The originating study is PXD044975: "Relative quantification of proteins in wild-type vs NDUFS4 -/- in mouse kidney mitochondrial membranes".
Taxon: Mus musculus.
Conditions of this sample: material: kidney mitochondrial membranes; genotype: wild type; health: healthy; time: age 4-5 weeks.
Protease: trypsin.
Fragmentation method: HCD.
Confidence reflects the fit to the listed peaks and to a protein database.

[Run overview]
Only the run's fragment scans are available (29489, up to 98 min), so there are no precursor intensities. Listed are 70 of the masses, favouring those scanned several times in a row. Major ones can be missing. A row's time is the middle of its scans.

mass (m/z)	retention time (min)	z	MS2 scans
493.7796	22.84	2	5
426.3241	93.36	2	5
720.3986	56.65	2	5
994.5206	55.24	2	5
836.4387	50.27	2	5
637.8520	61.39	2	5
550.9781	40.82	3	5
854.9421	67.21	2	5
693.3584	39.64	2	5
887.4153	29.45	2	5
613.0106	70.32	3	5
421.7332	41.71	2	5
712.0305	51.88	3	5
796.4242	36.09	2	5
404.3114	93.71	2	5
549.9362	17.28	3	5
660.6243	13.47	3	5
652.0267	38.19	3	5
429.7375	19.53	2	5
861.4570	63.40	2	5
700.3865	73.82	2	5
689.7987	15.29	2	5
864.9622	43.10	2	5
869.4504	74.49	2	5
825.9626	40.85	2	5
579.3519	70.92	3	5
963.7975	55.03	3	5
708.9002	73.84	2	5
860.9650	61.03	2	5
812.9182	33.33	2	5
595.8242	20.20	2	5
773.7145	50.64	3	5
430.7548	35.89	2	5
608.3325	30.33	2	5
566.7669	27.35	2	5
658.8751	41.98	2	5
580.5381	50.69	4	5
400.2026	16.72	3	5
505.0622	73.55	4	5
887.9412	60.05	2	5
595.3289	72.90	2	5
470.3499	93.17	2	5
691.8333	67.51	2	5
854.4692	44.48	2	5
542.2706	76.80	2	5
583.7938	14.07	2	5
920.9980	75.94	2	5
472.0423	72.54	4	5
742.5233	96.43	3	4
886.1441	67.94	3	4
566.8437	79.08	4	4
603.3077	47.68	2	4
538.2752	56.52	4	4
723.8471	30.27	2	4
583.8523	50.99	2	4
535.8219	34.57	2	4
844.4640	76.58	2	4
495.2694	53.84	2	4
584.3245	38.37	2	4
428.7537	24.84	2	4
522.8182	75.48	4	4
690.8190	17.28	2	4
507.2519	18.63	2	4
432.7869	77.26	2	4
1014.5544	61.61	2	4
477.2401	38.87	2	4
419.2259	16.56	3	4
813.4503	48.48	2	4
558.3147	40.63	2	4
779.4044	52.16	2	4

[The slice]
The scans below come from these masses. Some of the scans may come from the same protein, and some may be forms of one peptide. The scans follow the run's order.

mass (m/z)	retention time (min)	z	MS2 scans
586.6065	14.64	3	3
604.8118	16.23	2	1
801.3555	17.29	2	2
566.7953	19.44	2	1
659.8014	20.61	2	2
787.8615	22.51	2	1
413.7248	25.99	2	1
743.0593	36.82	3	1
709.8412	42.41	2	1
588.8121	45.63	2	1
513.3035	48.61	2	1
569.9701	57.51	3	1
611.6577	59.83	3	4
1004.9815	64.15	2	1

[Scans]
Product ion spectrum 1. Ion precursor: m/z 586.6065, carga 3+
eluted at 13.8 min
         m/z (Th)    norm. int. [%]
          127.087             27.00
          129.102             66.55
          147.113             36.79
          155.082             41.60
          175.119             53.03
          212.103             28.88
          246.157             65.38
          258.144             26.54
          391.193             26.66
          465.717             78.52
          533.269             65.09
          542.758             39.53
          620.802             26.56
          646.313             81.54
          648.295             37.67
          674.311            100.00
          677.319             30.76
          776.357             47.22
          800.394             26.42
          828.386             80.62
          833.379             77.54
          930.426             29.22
Suggested sequence: RTEESAPGPGGADAASER
Confidence in the match: 90%
Source protein: Multidrug and toxin extrusion protein 1 (Slc47a1, Q8K0H1)
Peak labels: int(PG-CO) = 127.087, int(PG) = 155.082, y1+ = 175.119, int(GPG) = 212.103, y3+ = 391.193, y10++ = 465.717, y5+ = 533.269, y12++ = 542.758, a6+ = 646.313, y6+ = 648.295, b6+ = 674.311, y8+ = 776.357, a8+ = 800.394, b8+ = 828.386, y9+ = 833.379, y10+ = 930.426

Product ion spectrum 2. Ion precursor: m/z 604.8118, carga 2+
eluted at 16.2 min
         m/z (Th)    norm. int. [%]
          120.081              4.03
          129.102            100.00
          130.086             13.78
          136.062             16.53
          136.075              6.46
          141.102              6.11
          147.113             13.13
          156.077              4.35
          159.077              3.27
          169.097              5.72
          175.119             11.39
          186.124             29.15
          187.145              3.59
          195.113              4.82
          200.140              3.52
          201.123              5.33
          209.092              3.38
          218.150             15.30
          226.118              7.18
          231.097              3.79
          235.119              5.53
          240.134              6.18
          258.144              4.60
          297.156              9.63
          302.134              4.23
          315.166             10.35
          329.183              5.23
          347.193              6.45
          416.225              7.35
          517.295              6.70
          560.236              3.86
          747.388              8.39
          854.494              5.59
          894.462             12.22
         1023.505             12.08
Suggested sequence: GKEFTEAVEAK
Confidence in the match: 99%
Source protein: Prohibitin 1 (Phb1, P67778)
Peak labels: immonium F = 120.081, y1-H2O+ = 129.102, y1-NH3+ = 130.086, y1+ = 147.113, b2-NH3+ = 169.097, b2+ = 186.124, y2-H2O+ = 200.140, y2-NH3+ = 201.123, y2+ = 218.150, int(TE) = 231.097, int(KE-H2O) = 240.134, int(KE) = 258.144, b3-H2O+ = 297.156, int(TEA) = 302.134, b3+ = 315.166, y3-H2O+ = 329.183, y3+ = 347.193, y5+ = 517.295, y7+ = 747.388, y8+ = 894.462, y9+ = 1023.505

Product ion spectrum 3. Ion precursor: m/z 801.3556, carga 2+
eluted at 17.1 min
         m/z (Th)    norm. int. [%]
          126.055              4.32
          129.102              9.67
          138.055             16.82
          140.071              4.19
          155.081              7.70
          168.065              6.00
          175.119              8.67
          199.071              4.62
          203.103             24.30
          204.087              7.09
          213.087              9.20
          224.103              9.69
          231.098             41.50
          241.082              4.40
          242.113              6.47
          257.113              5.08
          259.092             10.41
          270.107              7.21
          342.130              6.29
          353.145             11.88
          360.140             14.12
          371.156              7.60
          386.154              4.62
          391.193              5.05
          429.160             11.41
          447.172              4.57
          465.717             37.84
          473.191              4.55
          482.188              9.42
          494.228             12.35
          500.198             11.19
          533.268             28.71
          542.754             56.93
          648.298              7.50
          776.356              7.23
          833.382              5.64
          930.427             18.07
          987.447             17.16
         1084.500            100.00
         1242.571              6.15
Compared with scan 1, this peptide measures about 156.10 Da lighter. Shared peaks include that scan's y3+, y5+, y6+, y8+, y9+, y10+, y10++ and y12++.
Suggested sequence: TEESAPGPGGADAASER
Confidence in the match: 99%
Source protein: Multidrug and toxin extrusion protein 1 (Slc47a1, Q8K0H1)
Peak labels: int(PG) = 155.081, y1+ = 175.119, a2+ = 203.103, b2-H2O+ = 213.087, b2+ = 231.098, int(EE-H2O) = 241.082, int(EE) = 259.092, b3-H2O+ = 342.130, b3+ = 360.140, y3+ = 391.193, b4-H2O+ = 429.160, b4+ = 447.172, y10++ = 465.717, y11++ = 494.228, b5-H2O+ = 500.198, y5+ = 533.268, y12++ = 542.754, y6+ = 648.298, y8+ = 776.356, y9+ = 833.382, y10+ = 930.427, y11+ = 987.447, y12+ = 1084.500, y14+ = 1242.571

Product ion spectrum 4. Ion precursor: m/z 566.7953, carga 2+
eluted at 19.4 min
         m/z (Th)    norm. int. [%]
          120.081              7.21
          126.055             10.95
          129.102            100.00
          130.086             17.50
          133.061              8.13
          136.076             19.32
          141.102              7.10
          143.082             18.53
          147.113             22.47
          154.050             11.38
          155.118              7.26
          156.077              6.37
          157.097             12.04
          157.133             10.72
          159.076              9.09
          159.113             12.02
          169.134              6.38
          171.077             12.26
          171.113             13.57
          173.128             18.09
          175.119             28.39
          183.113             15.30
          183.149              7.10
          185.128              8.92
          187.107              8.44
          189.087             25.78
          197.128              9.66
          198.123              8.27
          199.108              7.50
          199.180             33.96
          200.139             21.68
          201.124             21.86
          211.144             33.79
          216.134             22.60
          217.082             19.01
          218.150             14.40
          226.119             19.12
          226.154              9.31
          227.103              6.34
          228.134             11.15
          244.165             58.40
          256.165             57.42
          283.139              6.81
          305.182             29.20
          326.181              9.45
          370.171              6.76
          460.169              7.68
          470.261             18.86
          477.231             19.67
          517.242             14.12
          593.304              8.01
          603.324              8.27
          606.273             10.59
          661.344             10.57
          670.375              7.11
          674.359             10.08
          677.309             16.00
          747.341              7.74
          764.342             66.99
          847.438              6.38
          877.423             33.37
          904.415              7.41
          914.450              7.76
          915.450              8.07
Suggested sequence: AAIISAEGDSKA
Confidence in the match: 99%
Source protein: Prohibitin 1 (Phb1, P67778)
Peak labels: b2+ = 143.082, y2-H2O+ = 200.139, y2-NH3+ = 201.124, y2+ = 218.150, b3+ = 256.165, y3+ = 305.182, y5+ = 477.231, y6+ = 606.273, y7+ = 677.309, y8+ = 764.342, y9+ = 877.423

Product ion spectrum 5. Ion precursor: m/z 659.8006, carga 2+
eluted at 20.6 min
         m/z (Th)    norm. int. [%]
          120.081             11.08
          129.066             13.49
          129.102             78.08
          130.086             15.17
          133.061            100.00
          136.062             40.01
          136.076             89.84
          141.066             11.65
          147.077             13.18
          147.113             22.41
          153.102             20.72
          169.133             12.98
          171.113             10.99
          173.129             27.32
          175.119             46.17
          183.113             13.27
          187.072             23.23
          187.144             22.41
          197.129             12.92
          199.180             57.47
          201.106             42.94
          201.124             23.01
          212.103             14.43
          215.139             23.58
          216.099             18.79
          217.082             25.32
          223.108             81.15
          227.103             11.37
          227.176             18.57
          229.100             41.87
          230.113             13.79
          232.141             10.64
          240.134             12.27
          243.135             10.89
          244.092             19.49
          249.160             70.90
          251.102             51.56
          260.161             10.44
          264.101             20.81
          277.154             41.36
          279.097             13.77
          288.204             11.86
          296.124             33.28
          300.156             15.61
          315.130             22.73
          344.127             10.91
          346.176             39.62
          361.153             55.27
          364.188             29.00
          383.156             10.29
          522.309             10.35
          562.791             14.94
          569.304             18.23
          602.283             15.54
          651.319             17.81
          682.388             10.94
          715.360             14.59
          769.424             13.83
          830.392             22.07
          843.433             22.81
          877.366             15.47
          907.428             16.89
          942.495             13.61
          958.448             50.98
Suggested sequence: KDETQLDQPMN
Confidence in the match: 99%
Source protein: Multidrug and toxin extrusion protein 1 (Slc47a1, Q8K0H1)
Peak labels: y1+ = 133.061, b2-NH3+ = 227.103, y2+ = 264.101, y3-NH3+ = 344.127, y3+ = 361.153, b5+ = 602.283, b6+ = 715.360, b7+ = 830.392, b8+ = 958.448

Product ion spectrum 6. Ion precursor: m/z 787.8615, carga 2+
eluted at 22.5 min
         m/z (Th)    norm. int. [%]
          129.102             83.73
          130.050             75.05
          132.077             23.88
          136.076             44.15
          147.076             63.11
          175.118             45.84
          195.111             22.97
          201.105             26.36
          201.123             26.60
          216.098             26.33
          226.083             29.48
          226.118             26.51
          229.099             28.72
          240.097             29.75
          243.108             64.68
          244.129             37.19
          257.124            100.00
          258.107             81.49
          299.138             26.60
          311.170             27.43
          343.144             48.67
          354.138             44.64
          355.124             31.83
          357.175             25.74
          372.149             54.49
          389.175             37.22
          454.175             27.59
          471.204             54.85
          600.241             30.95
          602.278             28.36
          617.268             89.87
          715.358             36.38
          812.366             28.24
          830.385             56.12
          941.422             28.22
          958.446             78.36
Relative to scan 5, this peptide measures about 256.12 Da heavier. The peaks in common include scan 5's b5+, b6+, b7+ and b8+. Shifted by that mass: that scan's y1+ to 389.175 (y3+ here), y3+ to 617.268 (y5+ here).
Suggested sequence: KDETQLDQPMNQQ
Confidence in the match: 99%
Source protein: Multidrug and toxin extrusion protein 1 (Slc47a1, Q8K0H1)
Peak labels: y1-NH3+ = 130.050, y1+ = 147.076, int(PM-CO) = 201.105, b2-H2O+ = 226.118, int(PM) = 229.099, int(NQ) = 243.108, b2+ = 244.129, y2-H2O+ = 257.124, y2-NH3+ = 258.107, int(PMN) = 343.144, int(QLD) = 357.175, y3-NH3+ = 372.149, y3+ = 389.175, y5-NH3+ = 600.241, b5+ = 602.278, y5+ = 617.268, b6+ = 715.358, b7-H2O+ = 812.366, b7+ = 830.385, b8-NH3+ = 941.422, b8+ = 958.446

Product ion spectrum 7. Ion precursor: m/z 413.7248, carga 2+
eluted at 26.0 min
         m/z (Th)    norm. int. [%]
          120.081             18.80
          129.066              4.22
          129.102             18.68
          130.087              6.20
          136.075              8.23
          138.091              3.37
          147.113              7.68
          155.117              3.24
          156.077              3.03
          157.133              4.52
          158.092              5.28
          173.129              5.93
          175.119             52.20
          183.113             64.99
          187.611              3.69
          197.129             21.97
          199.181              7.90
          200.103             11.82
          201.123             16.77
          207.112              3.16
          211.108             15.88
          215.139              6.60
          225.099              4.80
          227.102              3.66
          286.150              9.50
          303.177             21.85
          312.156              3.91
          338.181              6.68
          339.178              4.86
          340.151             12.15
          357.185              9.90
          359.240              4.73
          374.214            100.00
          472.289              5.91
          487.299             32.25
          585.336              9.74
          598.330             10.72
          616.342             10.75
Suggested sequence: (-17.03)-QVEIAQR
Confidence in the match: 99%
Source protein: Argininosuccinate synthase (Ass1, P16460)
Peak labels: y1-NH3+ = 158.092, y1+ = 175.119, a2+ = 183.113, int(AQ) = 200.103, b2+ = 211.108, y2-NH3+ = 286.150, y2+ = 303.177, a3+ = 312.156, b3+ = 340.151, y3-NH3+ = 357.185, y3+ = 374.214, y4+ = 487.299, y5-H2O+ = 598.330, y5+ = 616.342

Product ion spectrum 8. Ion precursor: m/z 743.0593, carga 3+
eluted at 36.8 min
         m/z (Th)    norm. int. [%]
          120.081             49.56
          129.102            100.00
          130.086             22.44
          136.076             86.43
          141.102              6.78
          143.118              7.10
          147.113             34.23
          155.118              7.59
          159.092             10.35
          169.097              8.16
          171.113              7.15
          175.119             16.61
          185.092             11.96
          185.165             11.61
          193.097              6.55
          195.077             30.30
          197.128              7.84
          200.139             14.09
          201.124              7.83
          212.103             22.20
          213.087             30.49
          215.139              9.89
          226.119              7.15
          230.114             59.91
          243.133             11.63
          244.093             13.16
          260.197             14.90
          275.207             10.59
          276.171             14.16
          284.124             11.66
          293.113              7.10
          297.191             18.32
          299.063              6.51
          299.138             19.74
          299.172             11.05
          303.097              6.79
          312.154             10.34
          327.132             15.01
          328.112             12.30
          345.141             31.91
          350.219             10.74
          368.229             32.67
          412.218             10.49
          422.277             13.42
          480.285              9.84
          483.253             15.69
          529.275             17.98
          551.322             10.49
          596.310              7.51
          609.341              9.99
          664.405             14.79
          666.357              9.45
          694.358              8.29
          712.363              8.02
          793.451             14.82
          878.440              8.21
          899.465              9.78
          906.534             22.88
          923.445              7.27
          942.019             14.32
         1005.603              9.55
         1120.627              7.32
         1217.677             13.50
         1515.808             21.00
Suggested sequence: TQDPAKAPNSPDVLEIEFKK
Confidence in the match: 99%
Source protein: Argininosuccinate synthase (Ass1, P16460)
Peak labels: immonium F = 120.081, y1-H2O+ = 129.102, y1-NH3+ = 130.086, int(PA-CO) = 141.102, y1+ = 147.113, int(PA) = 169.097, int(SP) = 185.092, int(AK) = 200.139, b2-H2O+ = 212.103, b2-NH3+ = 213.087, int(LE-CO) = 215.139, b2+ = 230.114, int(LE) = 243.133, int(QD) = 244.093, y2+ = 275.207, int(FK) = 276.171, int(DPA) = 284.124, int(PAK) = 297.191, int(PNS) = 299.138, int(PDV) = 312.154, b3-H2O+ = 327.132, b3-NH3+ = 328.112, b3+ = 345.141, int(PAKA) = 368.229, int(DPAK) = 412.218, y3+ = 422.277, y4+ = 551.322, y10++ = 609.341, y5+ = 664.405, b7-H2O+ = 694.358, b7+ = 712.363, y6+ = 793.451, y7+ = 906.534, y17++ = 942.019, y8+ = 1005.603, y9+ = 1120.627, y10+ = 1217.677, y13+ = 1515.808

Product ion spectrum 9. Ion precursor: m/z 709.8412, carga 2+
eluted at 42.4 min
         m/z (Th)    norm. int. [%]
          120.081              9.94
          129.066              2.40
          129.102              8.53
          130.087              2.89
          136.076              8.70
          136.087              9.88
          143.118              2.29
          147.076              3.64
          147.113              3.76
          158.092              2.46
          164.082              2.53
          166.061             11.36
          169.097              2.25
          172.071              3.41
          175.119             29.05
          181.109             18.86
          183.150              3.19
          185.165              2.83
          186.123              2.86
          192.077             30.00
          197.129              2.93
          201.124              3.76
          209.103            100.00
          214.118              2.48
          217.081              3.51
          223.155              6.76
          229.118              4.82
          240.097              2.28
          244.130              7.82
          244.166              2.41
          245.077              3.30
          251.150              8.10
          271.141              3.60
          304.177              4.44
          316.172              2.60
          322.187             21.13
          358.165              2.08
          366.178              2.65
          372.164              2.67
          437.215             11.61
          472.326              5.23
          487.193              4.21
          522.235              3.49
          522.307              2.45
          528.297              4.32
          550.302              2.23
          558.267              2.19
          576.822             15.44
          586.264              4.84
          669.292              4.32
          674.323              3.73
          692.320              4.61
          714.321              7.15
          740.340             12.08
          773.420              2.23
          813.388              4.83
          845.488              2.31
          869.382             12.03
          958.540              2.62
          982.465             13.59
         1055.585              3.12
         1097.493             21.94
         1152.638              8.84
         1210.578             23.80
Suggested sequence: AHLDIEAFTMDR
Confidence in the match: 99%
Source protein: Argininosuccinate synthase (Ass1, P16460)
Peak labels: immonium F = 120.081, y1-NH3+ = 158.092, y1+ = 175.119, a2+ = 181.109, int(LD-CO) = 201.124, b2+ = 209.103, int(HL-CO) = 223.155, int(LD) = 229.118, int(HL) = 251.150, b3-H2O+ = 304.177, b3+ = 322.187, int(HLD) = 366.178, b4+ = 437.215, y4+ = 522.235, a5+ = 522.307, b5+ = 550.302, y11++ = 674.323, y6+ = 740.340, y7+ = 869.382, y8+ = 982.465, y9+ = 1097.493, y10+ = 1210.578

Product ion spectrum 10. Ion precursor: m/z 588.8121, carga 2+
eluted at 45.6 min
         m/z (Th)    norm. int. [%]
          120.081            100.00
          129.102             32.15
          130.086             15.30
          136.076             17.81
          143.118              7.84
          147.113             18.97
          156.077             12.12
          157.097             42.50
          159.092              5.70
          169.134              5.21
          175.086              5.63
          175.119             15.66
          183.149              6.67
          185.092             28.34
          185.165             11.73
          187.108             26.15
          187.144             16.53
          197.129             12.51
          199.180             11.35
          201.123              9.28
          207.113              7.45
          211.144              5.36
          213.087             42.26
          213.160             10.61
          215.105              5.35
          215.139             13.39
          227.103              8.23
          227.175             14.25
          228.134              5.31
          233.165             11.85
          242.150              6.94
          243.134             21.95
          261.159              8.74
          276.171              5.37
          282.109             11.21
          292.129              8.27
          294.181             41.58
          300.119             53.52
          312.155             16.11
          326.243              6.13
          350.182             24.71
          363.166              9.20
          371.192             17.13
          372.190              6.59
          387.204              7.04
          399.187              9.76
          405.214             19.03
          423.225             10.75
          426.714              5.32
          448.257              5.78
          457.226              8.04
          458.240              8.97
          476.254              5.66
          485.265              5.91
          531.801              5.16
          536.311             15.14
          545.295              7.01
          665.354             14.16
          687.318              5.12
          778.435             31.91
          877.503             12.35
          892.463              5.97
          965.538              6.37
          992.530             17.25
Suggested sequence: SPDVLEIEFK
Confidence in the match: 99%
Source protein: Argininosuccinate synthase (Ass1, P16460)
Peak labels: immonium F = 120.081, y1-H2O+ = 129.102, y1-NH3+ = 130.086, y1+ = 147.113, a2+ = 157.097, b2+ = 185.092, int(VL-CO) = 185.165, int(PD) = 213.087, int(VL) = 213.160, int(LE-CO) = 215.139, int(LE) = 243.134, y2-H2O+ = 276.171, b3-H2O+ = 282.109, y2+ = 294.181, b3+ = 300.119, int(PDV) = 312.155, a4+ = 371.192, b4+ = 399.187, y3-H2O+ = 405.214, y3+ = 423.225, int(DVLE) = 457.226, y4+ = 536.311, y9++ = 545.295, y5+ = 665.354, y6+ = 778.435, y7+ = 877.503, y8+ = 992.530

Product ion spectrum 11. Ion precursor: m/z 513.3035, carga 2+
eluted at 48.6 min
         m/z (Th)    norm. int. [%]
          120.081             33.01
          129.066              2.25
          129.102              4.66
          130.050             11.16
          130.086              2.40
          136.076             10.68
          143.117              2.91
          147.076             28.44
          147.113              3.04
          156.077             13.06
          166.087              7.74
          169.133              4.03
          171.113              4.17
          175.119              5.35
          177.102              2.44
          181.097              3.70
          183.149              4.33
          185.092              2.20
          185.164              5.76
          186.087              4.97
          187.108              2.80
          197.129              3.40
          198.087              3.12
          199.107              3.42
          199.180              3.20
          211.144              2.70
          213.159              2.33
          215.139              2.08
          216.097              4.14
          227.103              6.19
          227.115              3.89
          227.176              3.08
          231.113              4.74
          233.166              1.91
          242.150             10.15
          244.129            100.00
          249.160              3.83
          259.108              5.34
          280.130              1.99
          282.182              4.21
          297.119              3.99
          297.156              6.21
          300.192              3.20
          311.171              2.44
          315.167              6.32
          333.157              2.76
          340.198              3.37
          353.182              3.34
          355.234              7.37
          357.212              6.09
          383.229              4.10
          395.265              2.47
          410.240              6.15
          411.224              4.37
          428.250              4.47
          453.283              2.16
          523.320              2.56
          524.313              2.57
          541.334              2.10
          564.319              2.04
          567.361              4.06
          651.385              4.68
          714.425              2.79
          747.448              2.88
Suggested sequence: QSVLLQLPQ
Confidence in the match: 99%
Source protein: Prohibitin 1 (Phb1, P67778)
Peak labels: y1-H2O+ = 129.066, y1-NH3+ = 130.050, y1+ = 147.076, int(LP-CO) = 183.149, int(VL-CO) = 185.164, int(SV) = 187.108, b2-H2O+ = 198.087, int(LL-CO) = 199.180, int(LP) = 211.144, int(VL) = 213.159, b2+ = 216.097, y2-NH3+ = 227.103, int(LL) = 227.176, int(LQ) = 242.150, y2+ = 244.129, int(SVL-H2O) = 282.182, b3-H2O+ = 297.156, int(SVL) = 300.192, b3+ = 315.167, int(LLQ) = 355.234, y3+ = 357.212, b4-H2O+ = 410.240, b4-NH3+ = 411.224, b4+ = 428.250, b5-H2O+ = 523.320, b5-NH3+ = 524.313, b5+ = 541.334, b6-H2O+ = 651.385

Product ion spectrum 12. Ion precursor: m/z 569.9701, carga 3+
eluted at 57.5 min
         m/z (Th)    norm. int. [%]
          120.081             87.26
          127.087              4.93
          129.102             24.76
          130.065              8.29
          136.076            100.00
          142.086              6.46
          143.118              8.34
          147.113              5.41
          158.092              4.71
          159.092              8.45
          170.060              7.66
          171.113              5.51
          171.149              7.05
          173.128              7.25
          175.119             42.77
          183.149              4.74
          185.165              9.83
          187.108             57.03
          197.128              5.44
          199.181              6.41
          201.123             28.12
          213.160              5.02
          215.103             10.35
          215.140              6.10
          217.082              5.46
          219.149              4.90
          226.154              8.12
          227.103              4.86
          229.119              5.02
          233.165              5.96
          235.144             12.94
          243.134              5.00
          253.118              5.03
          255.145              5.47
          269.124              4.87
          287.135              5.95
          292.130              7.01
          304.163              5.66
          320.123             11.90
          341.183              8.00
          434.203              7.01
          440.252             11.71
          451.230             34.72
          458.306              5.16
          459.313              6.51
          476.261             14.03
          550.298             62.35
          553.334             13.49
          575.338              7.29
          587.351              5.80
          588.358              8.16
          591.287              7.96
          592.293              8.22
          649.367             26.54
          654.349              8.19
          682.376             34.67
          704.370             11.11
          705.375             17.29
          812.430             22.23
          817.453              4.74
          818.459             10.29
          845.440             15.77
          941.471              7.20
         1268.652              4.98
Suggested sequence: DVPKDVLEYVVFER
Confidence in the match: 99%
Source protein: Large ribosomal subunit protein mL45 (Mrpl45, Q9D0Q7)
Peak labels: immonium F = 120.081, immonium Y = 136.076, y1-NH3+ = 158.092, y1+ = 175.119, int(VL-CO) = 185.165, a2+ = 187.108, int(VP) = 197.128, int(VL) = 213.160, b2+ = 215.103, int(LE-CO) = 215.140, int(PK) = 226.154, int(LE) = 243.134, y2-NH3+ = 287.135, y2+ = 304.163, int(PKD) = 341.183, y3-NH3+ = 434.203, b4+ = 440.252, y3+ = 451.230, y4+ = 550.298, int(PKDVL) = 553.334, y5+ = 649.367, b6+ = 654.349, int(PKDVLE) = 682.376, y6+ = 812.430, y7+ = 941.471, y10+ = 1268.652

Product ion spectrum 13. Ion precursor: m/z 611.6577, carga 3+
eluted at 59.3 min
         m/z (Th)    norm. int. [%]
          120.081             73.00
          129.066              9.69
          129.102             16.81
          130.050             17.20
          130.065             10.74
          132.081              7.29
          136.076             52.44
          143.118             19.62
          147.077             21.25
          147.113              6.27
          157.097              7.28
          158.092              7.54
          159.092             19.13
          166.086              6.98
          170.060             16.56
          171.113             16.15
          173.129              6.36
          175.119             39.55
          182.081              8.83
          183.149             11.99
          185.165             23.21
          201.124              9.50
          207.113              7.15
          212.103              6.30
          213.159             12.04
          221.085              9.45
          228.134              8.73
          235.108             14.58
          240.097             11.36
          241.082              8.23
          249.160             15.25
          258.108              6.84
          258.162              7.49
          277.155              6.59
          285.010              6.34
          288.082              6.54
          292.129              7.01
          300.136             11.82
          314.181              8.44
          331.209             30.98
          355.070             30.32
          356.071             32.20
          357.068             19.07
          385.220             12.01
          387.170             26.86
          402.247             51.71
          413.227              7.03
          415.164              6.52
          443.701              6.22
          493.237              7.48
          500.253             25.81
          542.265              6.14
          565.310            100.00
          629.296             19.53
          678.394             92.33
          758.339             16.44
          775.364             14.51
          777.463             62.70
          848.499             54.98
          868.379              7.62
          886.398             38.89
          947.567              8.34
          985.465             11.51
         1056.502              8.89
Suggested sequence: unidentified

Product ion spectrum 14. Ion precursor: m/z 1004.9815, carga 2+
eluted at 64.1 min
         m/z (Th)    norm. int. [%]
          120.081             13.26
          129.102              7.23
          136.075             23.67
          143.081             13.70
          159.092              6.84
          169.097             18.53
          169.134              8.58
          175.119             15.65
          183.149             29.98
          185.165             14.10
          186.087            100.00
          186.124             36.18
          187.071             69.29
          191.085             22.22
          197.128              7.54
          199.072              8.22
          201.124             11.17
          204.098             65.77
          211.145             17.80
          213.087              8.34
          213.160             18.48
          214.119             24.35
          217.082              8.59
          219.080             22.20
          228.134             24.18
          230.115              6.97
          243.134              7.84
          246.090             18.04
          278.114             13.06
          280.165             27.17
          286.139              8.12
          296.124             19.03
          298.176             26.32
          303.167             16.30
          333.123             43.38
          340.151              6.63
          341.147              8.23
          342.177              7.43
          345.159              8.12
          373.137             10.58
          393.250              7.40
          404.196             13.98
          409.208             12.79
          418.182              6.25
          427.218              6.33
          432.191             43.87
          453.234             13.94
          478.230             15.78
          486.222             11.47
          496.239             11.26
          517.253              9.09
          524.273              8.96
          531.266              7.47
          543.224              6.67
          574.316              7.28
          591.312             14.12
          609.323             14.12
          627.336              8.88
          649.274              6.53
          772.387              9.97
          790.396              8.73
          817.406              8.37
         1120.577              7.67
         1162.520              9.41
Suggested sequence: ESPLSLYNEELVSMNVQG
Confidence in the match: 90%
Source protein: Argininosuccinate synthase (Ass1, P16460)
Peak labels: immonium Y = 136.075, y2-H2O+ = 186.087, y2-NH3+ = 187.071, b2-H2O+ = 199.072, y2+ = 204.098, b2+ = 217.082, int(SPL-H2O) = 280.165, a3+ = 286.139, b3-H2O+ = 296.124, int(SPL) = 298.176, y3+ = 303.167, int(SMN) = 333.123, int(NVQ) = 342.177, int(MNV) = 345.159, int(NEE) = 373.137, b4-H2O+ = 409.208, b4+ = 427.218, int(VSMN) = 432.191, int(SLYN) = 478.230, int(NEEL) = 486.222, b5-H2O+ = 496.239, b6-H2O+ = 609.323, b6+ = 627.336, b7-H2O+ = 772.387, b7+ = 790.396, b10+ = 1162.520

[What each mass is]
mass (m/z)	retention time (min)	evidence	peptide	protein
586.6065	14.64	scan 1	RTEESAPGPGGADAASER	Slc47a1
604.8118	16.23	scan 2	GKEFTEAVEAK	Phb1
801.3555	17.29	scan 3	TEESAPGPGGADAASER	Slc47a1
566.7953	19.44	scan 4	AAIISAEGDSKA	Phb1
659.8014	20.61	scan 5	KDETQLDQPMN	Slc47a1
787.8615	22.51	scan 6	KDETQLDQPMNQQ	Slc47a1
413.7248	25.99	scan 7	(-17.03)-QVEIAQR	Ass1
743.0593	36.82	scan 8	TQDPAKAPNSPDVLEIEFKK	Ass1
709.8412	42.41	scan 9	AHLDIEAFTMDR	Ass1
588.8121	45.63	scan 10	SPDVLEIEFK	Ass1
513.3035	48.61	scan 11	QSVLLQLPQ	Phb1
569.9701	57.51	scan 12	DVPKDVLEYVVFER	Mrpl45
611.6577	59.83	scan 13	not assigned	-
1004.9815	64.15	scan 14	ESPLSLYNEELVSMNVQG	Ass1

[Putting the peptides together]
- Scans 1, 3, 5 and 6: 4 peptides of Multidrug and toxin extrusion protein 1 (Slc47a1, Q8K0H1). These scans cover residues 3-20 and 509-521 of its 567 residues.
- Scans 2, 4 and 11: 3 peptides of Prohibitin 1 (Phb1, P67778). These scans cover residues 176-186, 209-220 and 264-272 of its 272 residues.
- Scans 7, 8, 9, 10 and 14: 5 peptides of Argininosuccinate synthase (Ass1, P16460). These scans cover residues 102-108, 210-229, 293-304 and 364-381 of its 412 residues.